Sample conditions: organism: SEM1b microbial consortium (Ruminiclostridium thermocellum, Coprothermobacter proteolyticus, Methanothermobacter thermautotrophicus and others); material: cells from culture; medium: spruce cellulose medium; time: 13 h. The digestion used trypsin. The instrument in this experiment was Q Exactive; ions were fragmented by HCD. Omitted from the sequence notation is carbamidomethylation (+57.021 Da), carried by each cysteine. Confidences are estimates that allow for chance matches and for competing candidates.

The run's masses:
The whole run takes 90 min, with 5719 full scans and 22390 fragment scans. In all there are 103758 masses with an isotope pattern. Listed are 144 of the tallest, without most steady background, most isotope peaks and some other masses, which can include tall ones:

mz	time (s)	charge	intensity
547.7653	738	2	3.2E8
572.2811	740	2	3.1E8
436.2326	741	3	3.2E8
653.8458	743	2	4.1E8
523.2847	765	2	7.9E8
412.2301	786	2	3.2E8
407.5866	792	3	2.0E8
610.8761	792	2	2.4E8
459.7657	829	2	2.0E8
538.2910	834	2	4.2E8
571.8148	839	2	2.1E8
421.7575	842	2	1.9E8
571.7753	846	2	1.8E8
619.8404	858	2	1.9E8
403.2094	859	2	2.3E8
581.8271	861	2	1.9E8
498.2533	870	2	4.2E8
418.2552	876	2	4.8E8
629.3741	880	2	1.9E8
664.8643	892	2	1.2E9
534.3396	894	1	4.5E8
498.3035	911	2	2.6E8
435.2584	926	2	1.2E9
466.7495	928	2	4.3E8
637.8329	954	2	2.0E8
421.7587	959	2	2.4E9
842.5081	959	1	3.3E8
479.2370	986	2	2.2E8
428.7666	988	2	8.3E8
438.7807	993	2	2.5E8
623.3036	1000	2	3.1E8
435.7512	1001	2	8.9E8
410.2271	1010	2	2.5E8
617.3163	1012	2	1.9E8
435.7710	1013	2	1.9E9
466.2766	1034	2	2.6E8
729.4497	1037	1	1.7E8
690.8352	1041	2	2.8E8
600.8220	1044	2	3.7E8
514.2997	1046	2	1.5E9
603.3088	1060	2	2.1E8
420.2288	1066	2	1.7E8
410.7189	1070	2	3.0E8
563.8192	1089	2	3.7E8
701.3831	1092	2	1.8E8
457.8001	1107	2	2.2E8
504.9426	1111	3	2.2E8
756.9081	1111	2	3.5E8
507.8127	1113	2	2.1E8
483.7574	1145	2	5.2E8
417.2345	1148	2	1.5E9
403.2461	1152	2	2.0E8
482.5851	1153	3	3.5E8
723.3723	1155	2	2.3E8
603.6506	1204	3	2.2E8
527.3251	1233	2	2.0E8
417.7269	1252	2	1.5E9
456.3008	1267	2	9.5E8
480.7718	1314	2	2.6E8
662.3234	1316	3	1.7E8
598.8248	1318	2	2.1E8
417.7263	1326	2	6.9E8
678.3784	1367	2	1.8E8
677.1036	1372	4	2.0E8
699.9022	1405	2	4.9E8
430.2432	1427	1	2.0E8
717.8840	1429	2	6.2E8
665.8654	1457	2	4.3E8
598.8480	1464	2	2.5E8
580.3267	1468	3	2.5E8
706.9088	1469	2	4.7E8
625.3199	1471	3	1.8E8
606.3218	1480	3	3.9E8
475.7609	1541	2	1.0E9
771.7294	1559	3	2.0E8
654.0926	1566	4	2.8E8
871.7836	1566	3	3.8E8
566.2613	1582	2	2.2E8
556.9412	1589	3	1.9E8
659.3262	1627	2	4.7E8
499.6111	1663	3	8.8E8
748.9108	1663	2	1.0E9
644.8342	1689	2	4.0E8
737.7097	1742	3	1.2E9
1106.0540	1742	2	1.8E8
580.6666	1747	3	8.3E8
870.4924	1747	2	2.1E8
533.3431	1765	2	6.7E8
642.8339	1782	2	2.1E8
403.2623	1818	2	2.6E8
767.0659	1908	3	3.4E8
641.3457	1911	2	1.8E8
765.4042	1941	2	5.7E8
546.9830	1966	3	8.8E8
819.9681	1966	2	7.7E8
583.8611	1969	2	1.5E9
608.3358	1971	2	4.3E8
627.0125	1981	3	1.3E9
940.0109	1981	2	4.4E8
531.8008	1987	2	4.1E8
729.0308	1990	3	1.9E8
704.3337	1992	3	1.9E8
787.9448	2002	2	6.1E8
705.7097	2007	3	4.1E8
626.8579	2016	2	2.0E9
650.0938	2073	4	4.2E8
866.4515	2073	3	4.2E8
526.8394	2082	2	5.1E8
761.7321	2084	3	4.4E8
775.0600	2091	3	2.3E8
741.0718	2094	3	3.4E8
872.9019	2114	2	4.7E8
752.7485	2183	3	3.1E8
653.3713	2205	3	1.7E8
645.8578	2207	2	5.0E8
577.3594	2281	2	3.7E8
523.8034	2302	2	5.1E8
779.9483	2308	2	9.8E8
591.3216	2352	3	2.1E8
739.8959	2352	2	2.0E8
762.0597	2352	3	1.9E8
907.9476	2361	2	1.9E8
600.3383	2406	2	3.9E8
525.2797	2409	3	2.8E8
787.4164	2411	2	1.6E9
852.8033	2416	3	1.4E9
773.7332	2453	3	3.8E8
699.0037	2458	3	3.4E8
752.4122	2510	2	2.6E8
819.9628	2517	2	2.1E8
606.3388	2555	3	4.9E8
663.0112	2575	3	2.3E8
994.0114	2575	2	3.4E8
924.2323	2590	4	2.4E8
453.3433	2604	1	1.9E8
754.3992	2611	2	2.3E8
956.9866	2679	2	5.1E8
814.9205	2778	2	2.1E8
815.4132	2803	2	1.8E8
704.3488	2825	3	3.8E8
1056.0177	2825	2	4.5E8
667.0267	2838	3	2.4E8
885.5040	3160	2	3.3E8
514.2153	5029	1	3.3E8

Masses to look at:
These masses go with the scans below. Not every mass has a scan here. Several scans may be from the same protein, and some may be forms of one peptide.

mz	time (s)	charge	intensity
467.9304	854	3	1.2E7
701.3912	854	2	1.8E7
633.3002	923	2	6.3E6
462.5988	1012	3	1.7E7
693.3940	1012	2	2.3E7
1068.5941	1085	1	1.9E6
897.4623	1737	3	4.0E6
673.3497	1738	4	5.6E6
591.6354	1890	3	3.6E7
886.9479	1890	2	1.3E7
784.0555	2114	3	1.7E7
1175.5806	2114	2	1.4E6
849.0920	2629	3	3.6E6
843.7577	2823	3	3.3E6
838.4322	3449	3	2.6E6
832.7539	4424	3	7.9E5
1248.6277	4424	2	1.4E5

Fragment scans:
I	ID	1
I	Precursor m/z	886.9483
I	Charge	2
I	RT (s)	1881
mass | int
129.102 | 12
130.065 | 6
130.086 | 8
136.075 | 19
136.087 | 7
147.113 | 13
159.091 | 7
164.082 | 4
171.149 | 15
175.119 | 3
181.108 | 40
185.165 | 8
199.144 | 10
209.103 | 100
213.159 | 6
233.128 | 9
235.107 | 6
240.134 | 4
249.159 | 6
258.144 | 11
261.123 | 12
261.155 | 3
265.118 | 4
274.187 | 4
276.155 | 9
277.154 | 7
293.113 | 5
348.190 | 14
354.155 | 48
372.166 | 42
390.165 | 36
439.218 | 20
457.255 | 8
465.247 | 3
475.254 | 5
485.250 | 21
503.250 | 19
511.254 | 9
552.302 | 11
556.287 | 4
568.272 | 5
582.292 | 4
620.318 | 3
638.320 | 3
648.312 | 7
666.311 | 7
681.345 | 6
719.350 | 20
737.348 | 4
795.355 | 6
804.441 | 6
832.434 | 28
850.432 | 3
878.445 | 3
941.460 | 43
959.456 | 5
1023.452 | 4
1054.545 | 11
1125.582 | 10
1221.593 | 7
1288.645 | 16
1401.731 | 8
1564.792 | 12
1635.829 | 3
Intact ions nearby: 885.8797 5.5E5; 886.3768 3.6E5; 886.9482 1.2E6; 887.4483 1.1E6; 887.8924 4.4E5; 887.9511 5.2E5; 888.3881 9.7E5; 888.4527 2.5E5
Top candidate: HAYIYALPYEIYEK
Match confidence: firm, 99%
Source protein: Acetate kinase (ackA, O52594, Acetivibrio thermocellus)
Interpreted peaks:
mz,ion
129.102,y1-H2O
130.086,y1-NH3
136.075,imm Y
147.113,y1
181.108,a2
209.103,b2
233.128,int(PY-CO)
235.107,int(AY)
249.159,int(YI-CO)
258.144,y2-H2O
261.123,int(PY)
265.118,int(YE-CO)
276.155,y2
277.154,int(YI)
293.113,int(YE)
348.190,int(AYI)
354.155,b3-H2O
372.166,b3
390.165,int(PYE)
439.218,y3
457.255,a4
465.247,b8 2+
485.250,b4
503.250,int(LPYE)
511.254,int(AYIY)
552.302,y4
620.318,a5
648.312,b5
666.311,int(PYEIY)
681.345,y5
719.350,b6
795.355,int(PYEIYE)
804.441,a7
832.434,b7
941.460,y7
1054.545,y8
1125.582,y9
1221.593,b10
1288.645,y10
1401.731,y11
1564.792,y12
1635.829,y13

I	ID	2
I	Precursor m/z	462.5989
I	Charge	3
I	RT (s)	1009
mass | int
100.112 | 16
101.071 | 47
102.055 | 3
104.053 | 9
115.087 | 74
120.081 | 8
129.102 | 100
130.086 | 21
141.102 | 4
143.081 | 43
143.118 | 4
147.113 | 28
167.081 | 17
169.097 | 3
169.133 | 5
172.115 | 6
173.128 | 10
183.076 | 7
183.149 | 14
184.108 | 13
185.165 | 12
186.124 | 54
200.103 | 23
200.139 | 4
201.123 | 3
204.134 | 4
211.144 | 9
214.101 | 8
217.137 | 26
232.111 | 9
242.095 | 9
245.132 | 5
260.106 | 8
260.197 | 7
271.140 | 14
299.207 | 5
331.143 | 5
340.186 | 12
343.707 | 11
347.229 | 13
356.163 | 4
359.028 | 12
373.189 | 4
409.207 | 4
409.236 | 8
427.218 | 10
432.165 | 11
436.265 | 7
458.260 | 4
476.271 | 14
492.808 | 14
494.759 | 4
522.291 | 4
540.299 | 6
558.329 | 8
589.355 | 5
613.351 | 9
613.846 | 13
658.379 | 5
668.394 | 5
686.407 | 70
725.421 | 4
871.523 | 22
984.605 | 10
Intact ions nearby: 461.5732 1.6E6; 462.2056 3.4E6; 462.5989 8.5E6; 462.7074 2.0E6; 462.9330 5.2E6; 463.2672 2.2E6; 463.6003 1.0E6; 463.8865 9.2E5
Top candidate: AAQMLGKPIESLK
Match confidence: firm, 99%
Source protein: Acetate kinase (ackA, O52594, Acetivibrio thermocellus)
Interpreted peaks:
mz,ion
101.071,imm Q
102.055,imm E
104.053,imm M
115.087,a2
129.102,y1-H2O
130.086,y1-NH3
143.081,b2
147.113,y1
173.128,int(SL-CO)
183.149,int(PI-CO)
186.124,int(GK)
200.103,int(AQ)
201.123,int(SL)
211.144,int(PI)
217.137,int(ML-CO)
232.111,int(QM-CO)
245.132,int(ML)
260.106,int(QM)
260.197,y2
271.140,b3
299.207,int(LGK)
331.143,int(AQM)
340.186,int(PIE)
343.707,y6 2+
347.229,y3
373.189,int(QML)
427.218,int(PIES)
436.265,y8 2+
458.260,y4-H2O
476.271,y4
492.808,y9 2+
540.299,int(PIESL)
558.329,y10 2+
589.355,y5
613.351,y11-H2O 2+
613.846,y11-NH3 2+
668.394,y6-H2O
686.407,y6
871.523,y8
984.605,y9

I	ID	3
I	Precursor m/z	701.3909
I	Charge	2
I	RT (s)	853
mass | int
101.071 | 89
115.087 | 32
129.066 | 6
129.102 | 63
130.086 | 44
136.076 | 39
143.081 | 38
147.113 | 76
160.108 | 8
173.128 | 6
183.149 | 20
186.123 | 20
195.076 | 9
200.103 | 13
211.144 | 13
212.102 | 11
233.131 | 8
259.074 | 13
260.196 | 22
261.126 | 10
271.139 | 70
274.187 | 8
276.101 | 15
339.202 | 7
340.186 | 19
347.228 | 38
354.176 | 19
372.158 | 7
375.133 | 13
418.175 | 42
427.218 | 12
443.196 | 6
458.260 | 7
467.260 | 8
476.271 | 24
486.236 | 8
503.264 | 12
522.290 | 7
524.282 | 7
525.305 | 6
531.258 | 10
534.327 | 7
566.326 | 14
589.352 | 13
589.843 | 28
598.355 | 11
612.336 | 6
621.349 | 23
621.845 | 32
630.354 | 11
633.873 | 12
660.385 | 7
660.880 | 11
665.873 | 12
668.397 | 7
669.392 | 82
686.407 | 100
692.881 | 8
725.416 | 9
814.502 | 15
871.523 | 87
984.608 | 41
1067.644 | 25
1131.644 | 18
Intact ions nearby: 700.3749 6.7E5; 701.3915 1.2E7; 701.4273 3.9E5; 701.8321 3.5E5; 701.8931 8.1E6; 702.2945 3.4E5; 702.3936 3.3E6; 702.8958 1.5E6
Against scan 2, this peptide measures about 15.99 Da heavier. Recurring here: that scan's y1, y2, y3, y4, y5, y6, y8 and y9. Shifted by that mass, divided by the ion's charge: that scan's y10 2+ to 566.326.
Top candidate: AAQM[Oxidation]LGKPIESLK
Match confidence: firm, 99%
Source protein: Acetate kinase (ackA, O52594, Acetivibrio thermocellus)
Interpreted peaks:
mz,ion
101.071,imm Q
115.087,a2
129.102,y1-H2O
130.086,y1-NH3
143.081,b2
147.113,y1
183.149,int(PI-CO)
186.123,int(GK)
200.103,int(AQ)
211.144,int(PI)
233.131,int(M[Oxidation]L-CO)
260.196,y2
261.126,int(M[Oxidation]L)
271.139,b3
276.101,int(QM[Oxidation])
340.186,int(PIE)
347.228,y3
354.176,b4-CH4SO
418.175,b4
427.218,int(PIES)
458.260,y4-H2O
467.260,b5-CH4SO
476.271,y4
503.264,a5
524.282,b6-CH4SO
531.258,b5
534.327,y10-CH4SO 2+
566.326,y10 2+
589.352,y5
598.355,y11-CH4SO 2+
621.349,y11-H2O 2+
621.845,y11-NH3 2+
630.354,y11 2+
633.873,y12-CH4SO 2+
665.873,y12 2+
668.397,y6-H2O
669.392,prec-CH4SO 2+
686.407,y6
692.881,prec-NH3 2+
814.502,y7
871.523,y8
984.608,y9
1067.644,y10-CH4SO
1131.644,y10

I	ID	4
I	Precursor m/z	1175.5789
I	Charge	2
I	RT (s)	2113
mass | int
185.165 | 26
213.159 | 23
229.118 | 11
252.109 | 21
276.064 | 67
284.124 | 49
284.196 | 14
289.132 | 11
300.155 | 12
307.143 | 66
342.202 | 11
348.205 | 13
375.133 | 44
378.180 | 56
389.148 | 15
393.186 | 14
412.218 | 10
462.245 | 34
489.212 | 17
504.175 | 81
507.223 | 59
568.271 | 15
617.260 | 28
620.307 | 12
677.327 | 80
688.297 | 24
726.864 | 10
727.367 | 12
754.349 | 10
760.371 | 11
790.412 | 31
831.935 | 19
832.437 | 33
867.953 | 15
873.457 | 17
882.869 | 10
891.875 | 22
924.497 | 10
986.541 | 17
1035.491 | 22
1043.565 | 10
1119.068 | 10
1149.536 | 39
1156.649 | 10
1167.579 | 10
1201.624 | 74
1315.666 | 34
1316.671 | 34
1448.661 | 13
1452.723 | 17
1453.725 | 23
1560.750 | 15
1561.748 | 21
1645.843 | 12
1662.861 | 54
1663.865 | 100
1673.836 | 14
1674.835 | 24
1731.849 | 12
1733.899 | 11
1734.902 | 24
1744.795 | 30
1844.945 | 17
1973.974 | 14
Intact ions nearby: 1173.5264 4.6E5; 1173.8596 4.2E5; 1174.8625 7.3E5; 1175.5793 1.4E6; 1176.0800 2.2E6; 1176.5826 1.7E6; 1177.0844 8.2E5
Top candidate: DCVELAPLHNPSNIIGIEACK
Match confidence: firm, 99%
Source protein: Acetate kinase (ackA, O52594, Acetivibrio thermocellus)
Interpreted peaks:
mz,ion
229.118,int(VE)
252.109,int(HN)
276.064,b2
284.196,int(IIG)
289.132,y2-H2O
300.155,int(GIE)
307.143,y2
342.202,int(VEL)
348.205,int(PLH)
375.133,b3
378.180,y3
389.148,int(CVE)
412.218,int(PSNI)
462.245,int(PLHN)
489.212,y4-H2O
504.175,b4
507.223,y4
617.260,b5
620.307,y5
677.327,y6
688.297,b6
726.864,y13 2+
727.367,y13 2+ iso1
790.412,y7
831.935,y15 2+
832.437,y15 2+ iso1
1035.491,b9
1149.536,b10
1201.624,y11
1315.666,y12
1316.671,y12 iso1
1452.723,y13
1453.725,y13 iso1
1560.750,b14
1561.748,b14 iso1
1645.843,y15-NH3
1662.861,y15
1663.865,y15 iso1
1673.836,b15
1674.835,b15 iso1
1733.899,y16

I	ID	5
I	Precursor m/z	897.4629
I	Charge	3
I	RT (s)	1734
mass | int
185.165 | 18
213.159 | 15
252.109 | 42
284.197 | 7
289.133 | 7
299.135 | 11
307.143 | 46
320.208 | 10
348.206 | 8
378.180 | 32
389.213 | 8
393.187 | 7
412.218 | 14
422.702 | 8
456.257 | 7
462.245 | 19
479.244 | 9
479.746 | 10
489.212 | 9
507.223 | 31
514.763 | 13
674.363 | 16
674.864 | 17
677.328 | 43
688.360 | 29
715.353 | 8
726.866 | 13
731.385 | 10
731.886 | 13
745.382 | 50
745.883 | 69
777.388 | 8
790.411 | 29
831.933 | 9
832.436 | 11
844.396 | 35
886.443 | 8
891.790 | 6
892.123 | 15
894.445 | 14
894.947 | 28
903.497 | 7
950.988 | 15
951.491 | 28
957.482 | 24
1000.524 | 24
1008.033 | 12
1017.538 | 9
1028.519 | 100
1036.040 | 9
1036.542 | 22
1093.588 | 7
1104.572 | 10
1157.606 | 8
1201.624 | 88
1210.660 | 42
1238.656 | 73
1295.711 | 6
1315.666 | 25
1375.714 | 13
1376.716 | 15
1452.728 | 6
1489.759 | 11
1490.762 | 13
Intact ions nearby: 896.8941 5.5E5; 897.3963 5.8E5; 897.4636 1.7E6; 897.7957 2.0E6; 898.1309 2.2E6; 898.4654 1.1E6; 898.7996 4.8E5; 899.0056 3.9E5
Compared with scan 4, the neutral mass is about 340.22 Da heavier. The peaks in common include that scan's y4, y6, y7, y11, y12, y13, y13 2+ and y15 2+. Moved by the same mass: scan 4's b3 to 715.353 (b6 here), b4 to 844.396 (b7 here), b5 to 957.482 (b8 here), b6 to 1028.519 (b9 here), b9 to 1375.714 (b12 here).
Top candidate: AIRDCVELAPLHNPSNIIGIEACK
Match confidence: firm, 99%
Source protein: Acetate kinase (ackA, O52594, Acetivibrio thermocellus)
Interpreted peaks:
mz,ion
252.109,int(HN)
284.197,int(IIG)
289.133,y2-H2O
299.135,int(NPS)
307.143,y2
348.206,int(PLH)
378.180,y3
412.218,int(PSNI)
422.702,b7 2+
456.257,b4
462.245,int(PLHN)
479.244,b8 2+
479.746,b8 2+ iso1
489.212,y4-H2O
507.223,y4
514.763,b9 2+
677.328,y6
688.360,b12 2+
715.353,b6
726.866,y13 2+
745.382,b13 2+
745.883,b13 2+ iso1
790.411,y7
831.933,y15 2+
832.436,y15 2+ iso1
844.396,b7
891.790,prec-NH3 3+
892.123,prec-NH3 3+ iso1
894.445,b16 2+
894.947,b16 2+ iso1
903.497,y8
950.988,b17 2+
951.491,b17 2+ iso1
957.482,b8
1000.524,a9
1017.538,y9
1028.519,b9
1036.040,b19 2+
1104.572,y10
1201.624,y11
1210.660,a11
1238.656,b11
1315.666,y12
1375.714,b12
1376.716,b12 iso1
1452.728,y13
1489.759,b13
1490.762,b13 iso1

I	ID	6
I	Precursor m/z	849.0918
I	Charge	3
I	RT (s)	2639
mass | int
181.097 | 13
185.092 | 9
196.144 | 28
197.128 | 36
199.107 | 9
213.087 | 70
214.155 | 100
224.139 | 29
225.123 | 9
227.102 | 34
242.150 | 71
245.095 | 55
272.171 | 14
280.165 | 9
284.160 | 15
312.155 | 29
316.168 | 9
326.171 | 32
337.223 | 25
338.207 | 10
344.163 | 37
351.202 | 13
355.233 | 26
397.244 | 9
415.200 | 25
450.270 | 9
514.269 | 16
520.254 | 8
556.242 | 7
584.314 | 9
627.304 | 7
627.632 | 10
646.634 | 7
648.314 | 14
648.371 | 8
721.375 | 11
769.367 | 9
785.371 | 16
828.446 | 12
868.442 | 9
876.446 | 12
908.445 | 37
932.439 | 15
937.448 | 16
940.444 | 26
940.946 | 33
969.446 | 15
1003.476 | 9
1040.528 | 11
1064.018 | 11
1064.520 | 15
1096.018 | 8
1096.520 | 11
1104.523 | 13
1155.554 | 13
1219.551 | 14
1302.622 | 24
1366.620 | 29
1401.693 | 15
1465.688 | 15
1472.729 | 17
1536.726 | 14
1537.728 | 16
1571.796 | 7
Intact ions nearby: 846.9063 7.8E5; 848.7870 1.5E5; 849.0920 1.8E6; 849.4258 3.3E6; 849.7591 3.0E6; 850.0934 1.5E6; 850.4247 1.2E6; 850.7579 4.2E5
Top candidate: QILPDVPM[Oxidation]VAVFDTAFHQTM[Oxidation]PR
Match confidence: firm, 99%
Source protein: Acetate kinase (ackA, O52594, Acetivibrio thermocellus)
Interpreted peaks:
mz,ion
214.155,a2
224.139,b2-H2O
225.123,b2-NH3
242.150,b2
272.171,y2
312.155,int(PDV)
326.171,int(LPD)
337.223,b3-H2O
338.207,b3-NH3
344.163,int(VPM[Oxidation])
355.233,b3
415.200,int(PM[Oxidation]VA)
514.269,int(PM[Oxidation]VAV)
520.254,y4
556.242,int(PDVPM[Oxidation])
584.314,y5-CH4SO
648.314,y5
648.371,b6-H2O
721.375,y6-CH4SO
785.371,y6
868.442,y7-CH4SO
908.445,y16-CH4SO 2+
932.439,y7
940.444,y16 2+
940.946,y16 2+ iso1
1003.476,y8
1040.528,y9-CH4SO
1064.018,y19-CH4SO 2+
1064.520,y19-CH4SO 2+ iso1
1096.018,y19 2+
1096.520,y19 2+ iso1
1104.523,y9
1155.554,y10-CH4SO
1219.551,y10
1302.622,y11-CH4SO
1366.620,y11
1401.693,y12-CH4SO
1465.688,y12
1472.729,y13-CH4SO
1536.726,y13
1537.728,y13 iso1
1571.796,y14-CH4SO

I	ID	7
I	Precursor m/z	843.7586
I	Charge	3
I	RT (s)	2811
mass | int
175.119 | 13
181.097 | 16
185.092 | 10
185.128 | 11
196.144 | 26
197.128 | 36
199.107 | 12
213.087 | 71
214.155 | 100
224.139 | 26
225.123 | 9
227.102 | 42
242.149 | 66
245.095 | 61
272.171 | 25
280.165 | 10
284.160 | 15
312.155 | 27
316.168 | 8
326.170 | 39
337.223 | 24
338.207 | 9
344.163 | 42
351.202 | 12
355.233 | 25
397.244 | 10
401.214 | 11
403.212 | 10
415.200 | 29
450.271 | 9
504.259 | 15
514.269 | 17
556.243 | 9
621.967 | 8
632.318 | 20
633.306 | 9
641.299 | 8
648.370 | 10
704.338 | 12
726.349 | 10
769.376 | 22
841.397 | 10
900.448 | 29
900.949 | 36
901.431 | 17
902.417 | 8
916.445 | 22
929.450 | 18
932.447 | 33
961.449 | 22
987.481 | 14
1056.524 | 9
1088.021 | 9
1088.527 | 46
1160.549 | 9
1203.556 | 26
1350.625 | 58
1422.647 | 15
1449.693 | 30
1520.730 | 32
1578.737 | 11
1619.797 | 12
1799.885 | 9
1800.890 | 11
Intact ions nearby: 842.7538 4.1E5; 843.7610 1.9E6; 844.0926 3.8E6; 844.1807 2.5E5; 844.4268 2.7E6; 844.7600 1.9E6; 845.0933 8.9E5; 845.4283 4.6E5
Against scan 6, the neutral mass is about 16.00 Da lighter. Recurring here: that scan's b2, b3 and y2. Shifted by that mass: that scan's y4 to 504.259, y5 to 632.318, y6 to 769.376, y7 to 916.445, y8 to 987.481.
Top candidate: QILPDVPM[Oxidation]VAVFDTAFHQTMPR
Match confidence: firm, 99%
Source protein: Acetate kinase (ackA, O52594, Acetivibrio thermocellus)
Interpreted peaks:
mz,ion
175.119,y1
185.092,int(PD-CO)
197.128,int(VP)
213.087,int(PD)
214.155,a2
224.139,b2-H2O
225.123,b2-NH3
242.149,b2
245.095,int(PM[Oxidation])
272.171,y2
312.155,int(PDV)
326.170,int(LPD)
337.223,b3-H2O
338.207,b3-NH3
344.163,int(VPM[Oxidation])
355.233,b3
403.212,y3
415.200,int(PM[Oxidation]VA)
504.259,y4
514.269,int(PM[Oxidation]VAV)
556.243,int(PDVPM[Oxidation])
632.318,y5
648.370,b6-H2O
769.376,y6
900.448,y16-CH4SO 2+
900.949,y16-CH4SO 2+ iso1
916.445,y7
932.447,y16 2+
987.481,y8
1088.021,y19 2+
1088.527,y9
1203.556,y10
1350.625,y11
1449.693,y12
1520.730,y13
1619.797,y14
1799.885,y16-CH4SO
1800.890,y16-CH4SO iso1

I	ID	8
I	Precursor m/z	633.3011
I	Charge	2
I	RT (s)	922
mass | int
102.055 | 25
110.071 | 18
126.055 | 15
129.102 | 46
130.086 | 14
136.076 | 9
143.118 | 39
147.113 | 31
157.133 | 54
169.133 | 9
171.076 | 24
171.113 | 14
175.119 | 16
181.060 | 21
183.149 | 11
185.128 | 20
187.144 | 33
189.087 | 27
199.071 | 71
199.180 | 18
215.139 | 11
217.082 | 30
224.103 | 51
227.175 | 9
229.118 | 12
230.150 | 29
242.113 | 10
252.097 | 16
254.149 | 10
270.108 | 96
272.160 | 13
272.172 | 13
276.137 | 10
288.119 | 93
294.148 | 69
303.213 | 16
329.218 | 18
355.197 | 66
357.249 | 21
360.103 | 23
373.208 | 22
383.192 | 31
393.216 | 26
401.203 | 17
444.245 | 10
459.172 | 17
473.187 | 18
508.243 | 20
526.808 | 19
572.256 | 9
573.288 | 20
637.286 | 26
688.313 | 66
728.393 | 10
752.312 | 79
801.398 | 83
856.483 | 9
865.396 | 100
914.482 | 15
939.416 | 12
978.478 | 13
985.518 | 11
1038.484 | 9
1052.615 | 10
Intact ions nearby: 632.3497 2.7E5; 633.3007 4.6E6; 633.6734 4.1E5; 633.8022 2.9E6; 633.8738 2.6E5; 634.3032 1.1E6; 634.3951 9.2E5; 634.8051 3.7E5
Top candidate: ESAIIDEDVM[Oxidation]K
Match confidence: firm, 99%
Source protein: Acetate kinase (ackA, O52594, Acetivibrio thermocellus)
Interpreted peaks:
mz,ion
102.055,a1
129.102,y1-H2O
130.086,y1-NH3
147.113,y1
157.133,int(AI-CO)
185.128,int(AI)
189.087,a2
199.071,b2-H2O
199.180,int(II-CO)
217.082,b2
227.175,int(II)
229.118,int(ID)
230.150,y2-CH4SO
254.149,int(SAI-H2O)
270.108,b3-H2O
272.160,int(SAI)
276.137,y2-H2O
288.119,b3
294.148,y2
329.218,y3-CH4SO
360.103,int(DED)
373.208,a4
383.192,b4-H2O
393.216,y3
401.203,b4
444.245,y4-CH4SO
459.172,int(DEDV)
473.187,int(IDED)
508.243,y4
573.288,y5-CH4SO
637.286,y5
688.313,y6-CH4SO
752.312,y6
801.398,y7-CH4SO
865.396,y7
914.482,y8-CH4SO
978.478,y8
985.518,y9-CH4SO

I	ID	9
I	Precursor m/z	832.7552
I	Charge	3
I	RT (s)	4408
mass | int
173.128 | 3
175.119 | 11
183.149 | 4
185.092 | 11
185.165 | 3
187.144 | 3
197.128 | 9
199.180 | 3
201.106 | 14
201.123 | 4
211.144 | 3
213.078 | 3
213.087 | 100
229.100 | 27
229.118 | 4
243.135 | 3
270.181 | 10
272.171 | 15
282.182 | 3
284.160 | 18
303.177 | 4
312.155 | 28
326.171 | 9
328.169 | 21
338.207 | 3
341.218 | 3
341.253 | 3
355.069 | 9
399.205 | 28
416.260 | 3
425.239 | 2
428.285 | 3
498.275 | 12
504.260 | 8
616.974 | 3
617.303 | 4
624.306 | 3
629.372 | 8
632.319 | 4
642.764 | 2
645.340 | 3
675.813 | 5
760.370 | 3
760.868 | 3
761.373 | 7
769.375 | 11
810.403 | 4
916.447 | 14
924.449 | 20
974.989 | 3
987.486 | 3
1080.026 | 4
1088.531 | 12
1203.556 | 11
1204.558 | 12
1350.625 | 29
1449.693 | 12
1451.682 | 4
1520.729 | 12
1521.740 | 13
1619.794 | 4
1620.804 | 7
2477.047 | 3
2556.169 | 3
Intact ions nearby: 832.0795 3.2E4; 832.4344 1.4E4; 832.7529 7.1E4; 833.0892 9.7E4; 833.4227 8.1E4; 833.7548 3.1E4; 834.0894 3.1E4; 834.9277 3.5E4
Relative to scan 7, the neutral mass is about 33.01 Da lighter. Recurring here: scan 7's y7, y8, y9, y10, y11, y12, y13 and y14.
Top candidate: [Gln->pyro-Glu]-QILPDVPMVAVFDTAFHQTMPR
Match confidence: firm, 99%
Source protein: Acetate kinase (ackA, O52594, Acetivibrio thermocellus)
Interpreted peaks:
mz,ion
175.119,y1
197.128,a2
270.181,int(VAV)
272.171,y2
312.155,int(PDV)
326.171,int(LPD)
328.169,int(VPM)
338.207,b3
399.205,int(PMVA)
425.239,int(LPDV)
498.275,int(PMVAV)
504.260,y4
632.319,y5
645.340,int(PMVAVF)
675.813,y11 2+
760.868,y13 2+
769.375,y6
810.403,y14 2+
916.447,y7
924.449,y16 2+
987.486,y8
1080.026,y19 2+
1088.531,y9
1203.556,y10
1204.558,y10 iso1
1350.625,y11
1449.693,y12
1520.729,y13
1521.740,y13 iso1
1619.794,y14
1620.804,y14 iso1

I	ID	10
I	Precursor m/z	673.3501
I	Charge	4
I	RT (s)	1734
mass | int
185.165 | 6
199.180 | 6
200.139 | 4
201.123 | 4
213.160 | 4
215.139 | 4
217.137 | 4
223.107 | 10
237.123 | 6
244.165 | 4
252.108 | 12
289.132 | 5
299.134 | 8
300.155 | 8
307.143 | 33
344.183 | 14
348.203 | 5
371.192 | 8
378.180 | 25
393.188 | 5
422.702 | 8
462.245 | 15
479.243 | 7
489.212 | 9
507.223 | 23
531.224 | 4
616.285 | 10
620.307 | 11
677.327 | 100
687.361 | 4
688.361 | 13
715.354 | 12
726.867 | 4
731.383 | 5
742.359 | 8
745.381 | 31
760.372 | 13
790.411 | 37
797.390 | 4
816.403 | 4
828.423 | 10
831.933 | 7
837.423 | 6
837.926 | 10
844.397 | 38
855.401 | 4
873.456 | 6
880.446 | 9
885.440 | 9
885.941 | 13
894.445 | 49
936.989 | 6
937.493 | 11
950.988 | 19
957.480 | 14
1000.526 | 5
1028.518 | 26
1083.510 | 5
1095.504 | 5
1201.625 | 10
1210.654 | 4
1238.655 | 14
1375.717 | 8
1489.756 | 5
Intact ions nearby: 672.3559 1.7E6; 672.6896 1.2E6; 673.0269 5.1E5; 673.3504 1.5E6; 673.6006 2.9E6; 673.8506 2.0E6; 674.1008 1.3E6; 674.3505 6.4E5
The same neutral mass as scan 5, in a different charge state and at about the same time. Shared peaks include that scan's y2, y3, y4, y6, y7, y11, y13 2+ and y15 2+.
Top candidate: AIRDCVELAPLHNPSNIIGIEACK
Match confidence: firm, 99%
Source protein: Acetate kinase (ackA, O52594, Acetivibrio thermocellus)
Interpreted peaks:
mz,ion
252.108,int(HN)
289.132,y2-H2O
299.134,int(NPS)
300.155,int(GIE)
307.143,y2
348.203,int(PLH)
371.192,int(GIEA)
378.180,y3
422.702,b7 2+
462.245,int(PLHN)
479.243,b8 2+
489.212,y4-H2O
507.223,y4
616.285,b5
620.307,y5
677.327,y6
687.361,a6
688.361,b12 2+
715.354,b6
726.867,y13 2+
745.381,b13 2+
790.411,y7
816.403,a7
828.423,b15-H2O 2+
831.933,y15 2+
837.423,b15 2+
837.926,b15 2+ iso1
844.397,b7
885.440,b16-H2O 2+
885.941,b16-H2O 2+ iso1
894.445,b16 2+
950.988,b17 2+
957.480,b8
1000.526,a9
1028.518,b9
1201.625,y11
1210.654,a11
1238.655,b11
1375.717,b12
1489.756,b13

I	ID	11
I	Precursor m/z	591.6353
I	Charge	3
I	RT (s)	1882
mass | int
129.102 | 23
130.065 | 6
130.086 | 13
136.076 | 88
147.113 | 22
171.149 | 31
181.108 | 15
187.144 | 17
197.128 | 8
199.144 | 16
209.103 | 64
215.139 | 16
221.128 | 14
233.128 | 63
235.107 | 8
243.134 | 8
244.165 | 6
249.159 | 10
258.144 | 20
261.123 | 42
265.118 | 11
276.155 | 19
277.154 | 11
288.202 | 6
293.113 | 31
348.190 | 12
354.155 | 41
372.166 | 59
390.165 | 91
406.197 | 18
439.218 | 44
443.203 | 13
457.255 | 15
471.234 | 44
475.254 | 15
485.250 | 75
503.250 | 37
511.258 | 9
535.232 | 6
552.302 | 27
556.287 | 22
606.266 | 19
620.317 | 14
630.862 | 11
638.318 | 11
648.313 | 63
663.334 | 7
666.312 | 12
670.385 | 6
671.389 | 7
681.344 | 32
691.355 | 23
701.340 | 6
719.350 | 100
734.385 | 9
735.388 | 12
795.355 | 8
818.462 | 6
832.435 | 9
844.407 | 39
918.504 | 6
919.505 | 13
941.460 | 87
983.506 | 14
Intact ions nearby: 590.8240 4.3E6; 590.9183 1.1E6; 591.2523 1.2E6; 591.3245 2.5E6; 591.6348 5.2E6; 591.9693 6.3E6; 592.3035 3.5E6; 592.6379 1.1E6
Same neutral mass as scan 1, at another charge and at about the same time. Shared peaks include that scan's b6, b7, y1, y2, y3, y4, y5 and y7.
Top candidate: HAYIYALPYEIYEK
Match confidence: firm, 99%
Source protein: Acetate kinase (ackA, O52594, Acetivibrio thermocellus)
Interpreted peaks:
mz,ion
129.102,y1-H2O
130.086,y1-NH3
136.076,imm Y
147.113,y1
181.108,a2
209.103,b2
215.139,int(EI-CO)
233.128,int(PY-CO)
235.107,int(AY)
243.134,int(EI)
249.159,int(YI-CO)
258.144,y2-H2O
261.123,int(PY)
265.118,int(YE-CO)
276.155,y2
277.154,int(YI)
293.113,int(YE)
348.190,int(AYI)
354.155,b3-H2O
372.166,b3
390.165,int(PYE)
406.197,int(YEI)
439.218,y3
457.255,a4
471.234,y7 2+
485.250,b4
503.250,int(LPYE)
511.258,int(AYIY)
552.302,y4
620.317,a5
648.313,b5
663.334,y5-H2O
666.312,int(PYEIY)
681.344,y5
691.355,a6
701.340,b6-H2O
719.350,b6
795.355,int(PYEIYE)
832.435,b7
844.407,y6
941.460,y7

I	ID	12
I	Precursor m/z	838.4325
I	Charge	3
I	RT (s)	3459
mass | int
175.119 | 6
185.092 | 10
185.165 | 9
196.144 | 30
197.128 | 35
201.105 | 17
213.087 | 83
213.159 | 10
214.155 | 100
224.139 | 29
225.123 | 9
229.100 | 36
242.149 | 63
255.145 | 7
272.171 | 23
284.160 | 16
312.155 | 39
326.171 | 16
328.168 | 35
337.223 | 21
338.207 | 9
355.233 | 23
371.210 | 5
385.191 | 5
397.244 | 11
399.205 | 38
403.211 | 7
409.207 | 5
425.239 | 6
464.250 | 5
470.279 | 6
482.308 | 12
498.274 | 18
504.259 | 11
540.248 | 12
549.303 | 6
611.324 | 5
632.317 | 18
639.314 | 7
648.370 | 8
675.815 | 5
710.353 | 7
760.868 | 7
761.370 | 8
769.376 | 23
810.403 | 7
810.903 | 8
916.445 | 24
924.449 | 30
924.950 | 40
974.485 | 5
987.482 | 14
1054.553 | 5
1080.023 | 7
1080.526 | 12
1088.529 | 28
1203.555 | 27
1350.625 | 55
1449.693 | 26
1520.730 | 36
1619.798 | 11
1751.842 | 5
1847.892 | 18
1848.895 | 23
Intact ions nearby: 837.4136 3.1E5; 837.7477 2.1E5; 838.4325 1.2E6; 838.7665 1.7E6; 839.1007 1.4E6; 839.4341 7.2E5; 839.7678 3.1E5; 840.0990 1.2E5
Against scan 7, the neutral mass is about 15.98 Da lighter. The peaks in common include that scan's y7, y8, y9, y10, y11, y12, y13 and y14. Shifted by that mass, divided by the ion's charge: that scan's y16 2+ to 924.449, y19 2+ to 1080.023.
Top candidate: QILPDVPMVAVFDTAFHQTMPR
Match confidence: good, 90%
Source protein: Acetate kinase (ackA, O52594, Acetivibrio thermocellus)
Interpreted peaks:
mz,ion
175.119,y1
185.092,int(PD-CO)
197.128,int(VP)
201.105,int(PM-CO)
213.087,int(PD)
214.155,a2
224.139,b2-H2O
225.123,b2-NH3
229.100,int(PM)
242.149,b2
255.145,y2-NH3
272.171,y2
312.155,int(PDV)
326.171,int(LPD)
328.168,int(VPM)
337.223,b3-H2O
338.207,b3-NH3
355.233,b3
385.191,y6 2+
399.205,int(PMVA)
403.211,y3
409.207,int(PDVP)
425.239,int(LPDV)
498.274,int(PMVAV)
504.259,y4
540.248,int(PDVPM)
549.303,b5-H2O
632.317,y5
639.314,int(PDVPMV)
648.370,b6-H2O
675.815,y11 2+
760.868,y13 2+
761.370,y13 2+ iso1
769.376,y6
810.403,y14 2+
810.903,y14 2+ iso1
916.445,y7
924.449,y16 2+
924.950,y16 2+ iso1
987.482,y8
1080.023,y19 2+
1080.526,y19 2+ iso1
1088.529,y9
1203.555,y10
1350.625,y11
1449.693,y12
1520.730,y13
1619.798,y14
1847.892,y16
1848.895,y16 iso1

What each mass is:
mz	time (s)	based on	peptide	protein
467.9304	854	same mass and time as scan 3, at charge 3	AAQM[Oxidation]LGKPIESLK	ackA
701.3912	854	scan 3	AAQM[Oxidation]LGKPIESLK	ackA
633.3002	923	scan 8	ESAIIDEDVM[Oxidation]K	ackA
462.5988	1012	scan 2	AAQMLGKPIESLK	ackA
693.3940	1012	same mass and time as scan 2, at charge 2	AAQMLGKPIESLK	ackA
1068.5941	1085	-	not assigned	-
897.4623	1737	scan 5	AIRDCVELAPLHNPSNIIGIEACK	ackA
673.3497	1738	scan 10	AIRDCVELAPLHNPSNIIGIEACK	ackA
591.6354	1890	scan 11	HAYIYALPYEIYEK	ackA
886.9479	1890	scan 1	HAYIYALPYEIYEK	ackA
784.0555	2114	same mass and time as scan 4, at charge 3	DCVELAPLHNPSNIIGIEACK	ackA
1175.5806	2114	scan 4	DCVELAPLHNPSNIIGIEACK	ackA
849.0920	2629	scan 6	QILPDVPM[Oxidation]VAVFDTAFHQTM[Oxidation]PR	ackA
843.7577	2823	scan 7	QILPDVPM[Oxidation]VAVFDTAFHQTMPR	ackA
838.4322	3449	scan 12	QILPDVPMVAVFDTAFHQTMPR	ackA
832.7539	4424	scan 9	[Gln->pyro-Glu]-QILPDVPMVAVFDTAFHQTMPR	ackA
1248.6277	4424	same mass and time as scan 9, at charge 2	[Gln->pyro-Glu]-QILPDVPMVAVFDTAFHQTMPR	ackA

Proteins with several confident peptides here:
- Scans 1, 2, 3, 4, 5, 6, 7, 8, 9, 10, 11 and 12: 6 peptides of Acetate kinase (ackA, O52594, Acetivibrio thermocellus). These scans cover residues 101-171 and 191-203 of its 399 residues.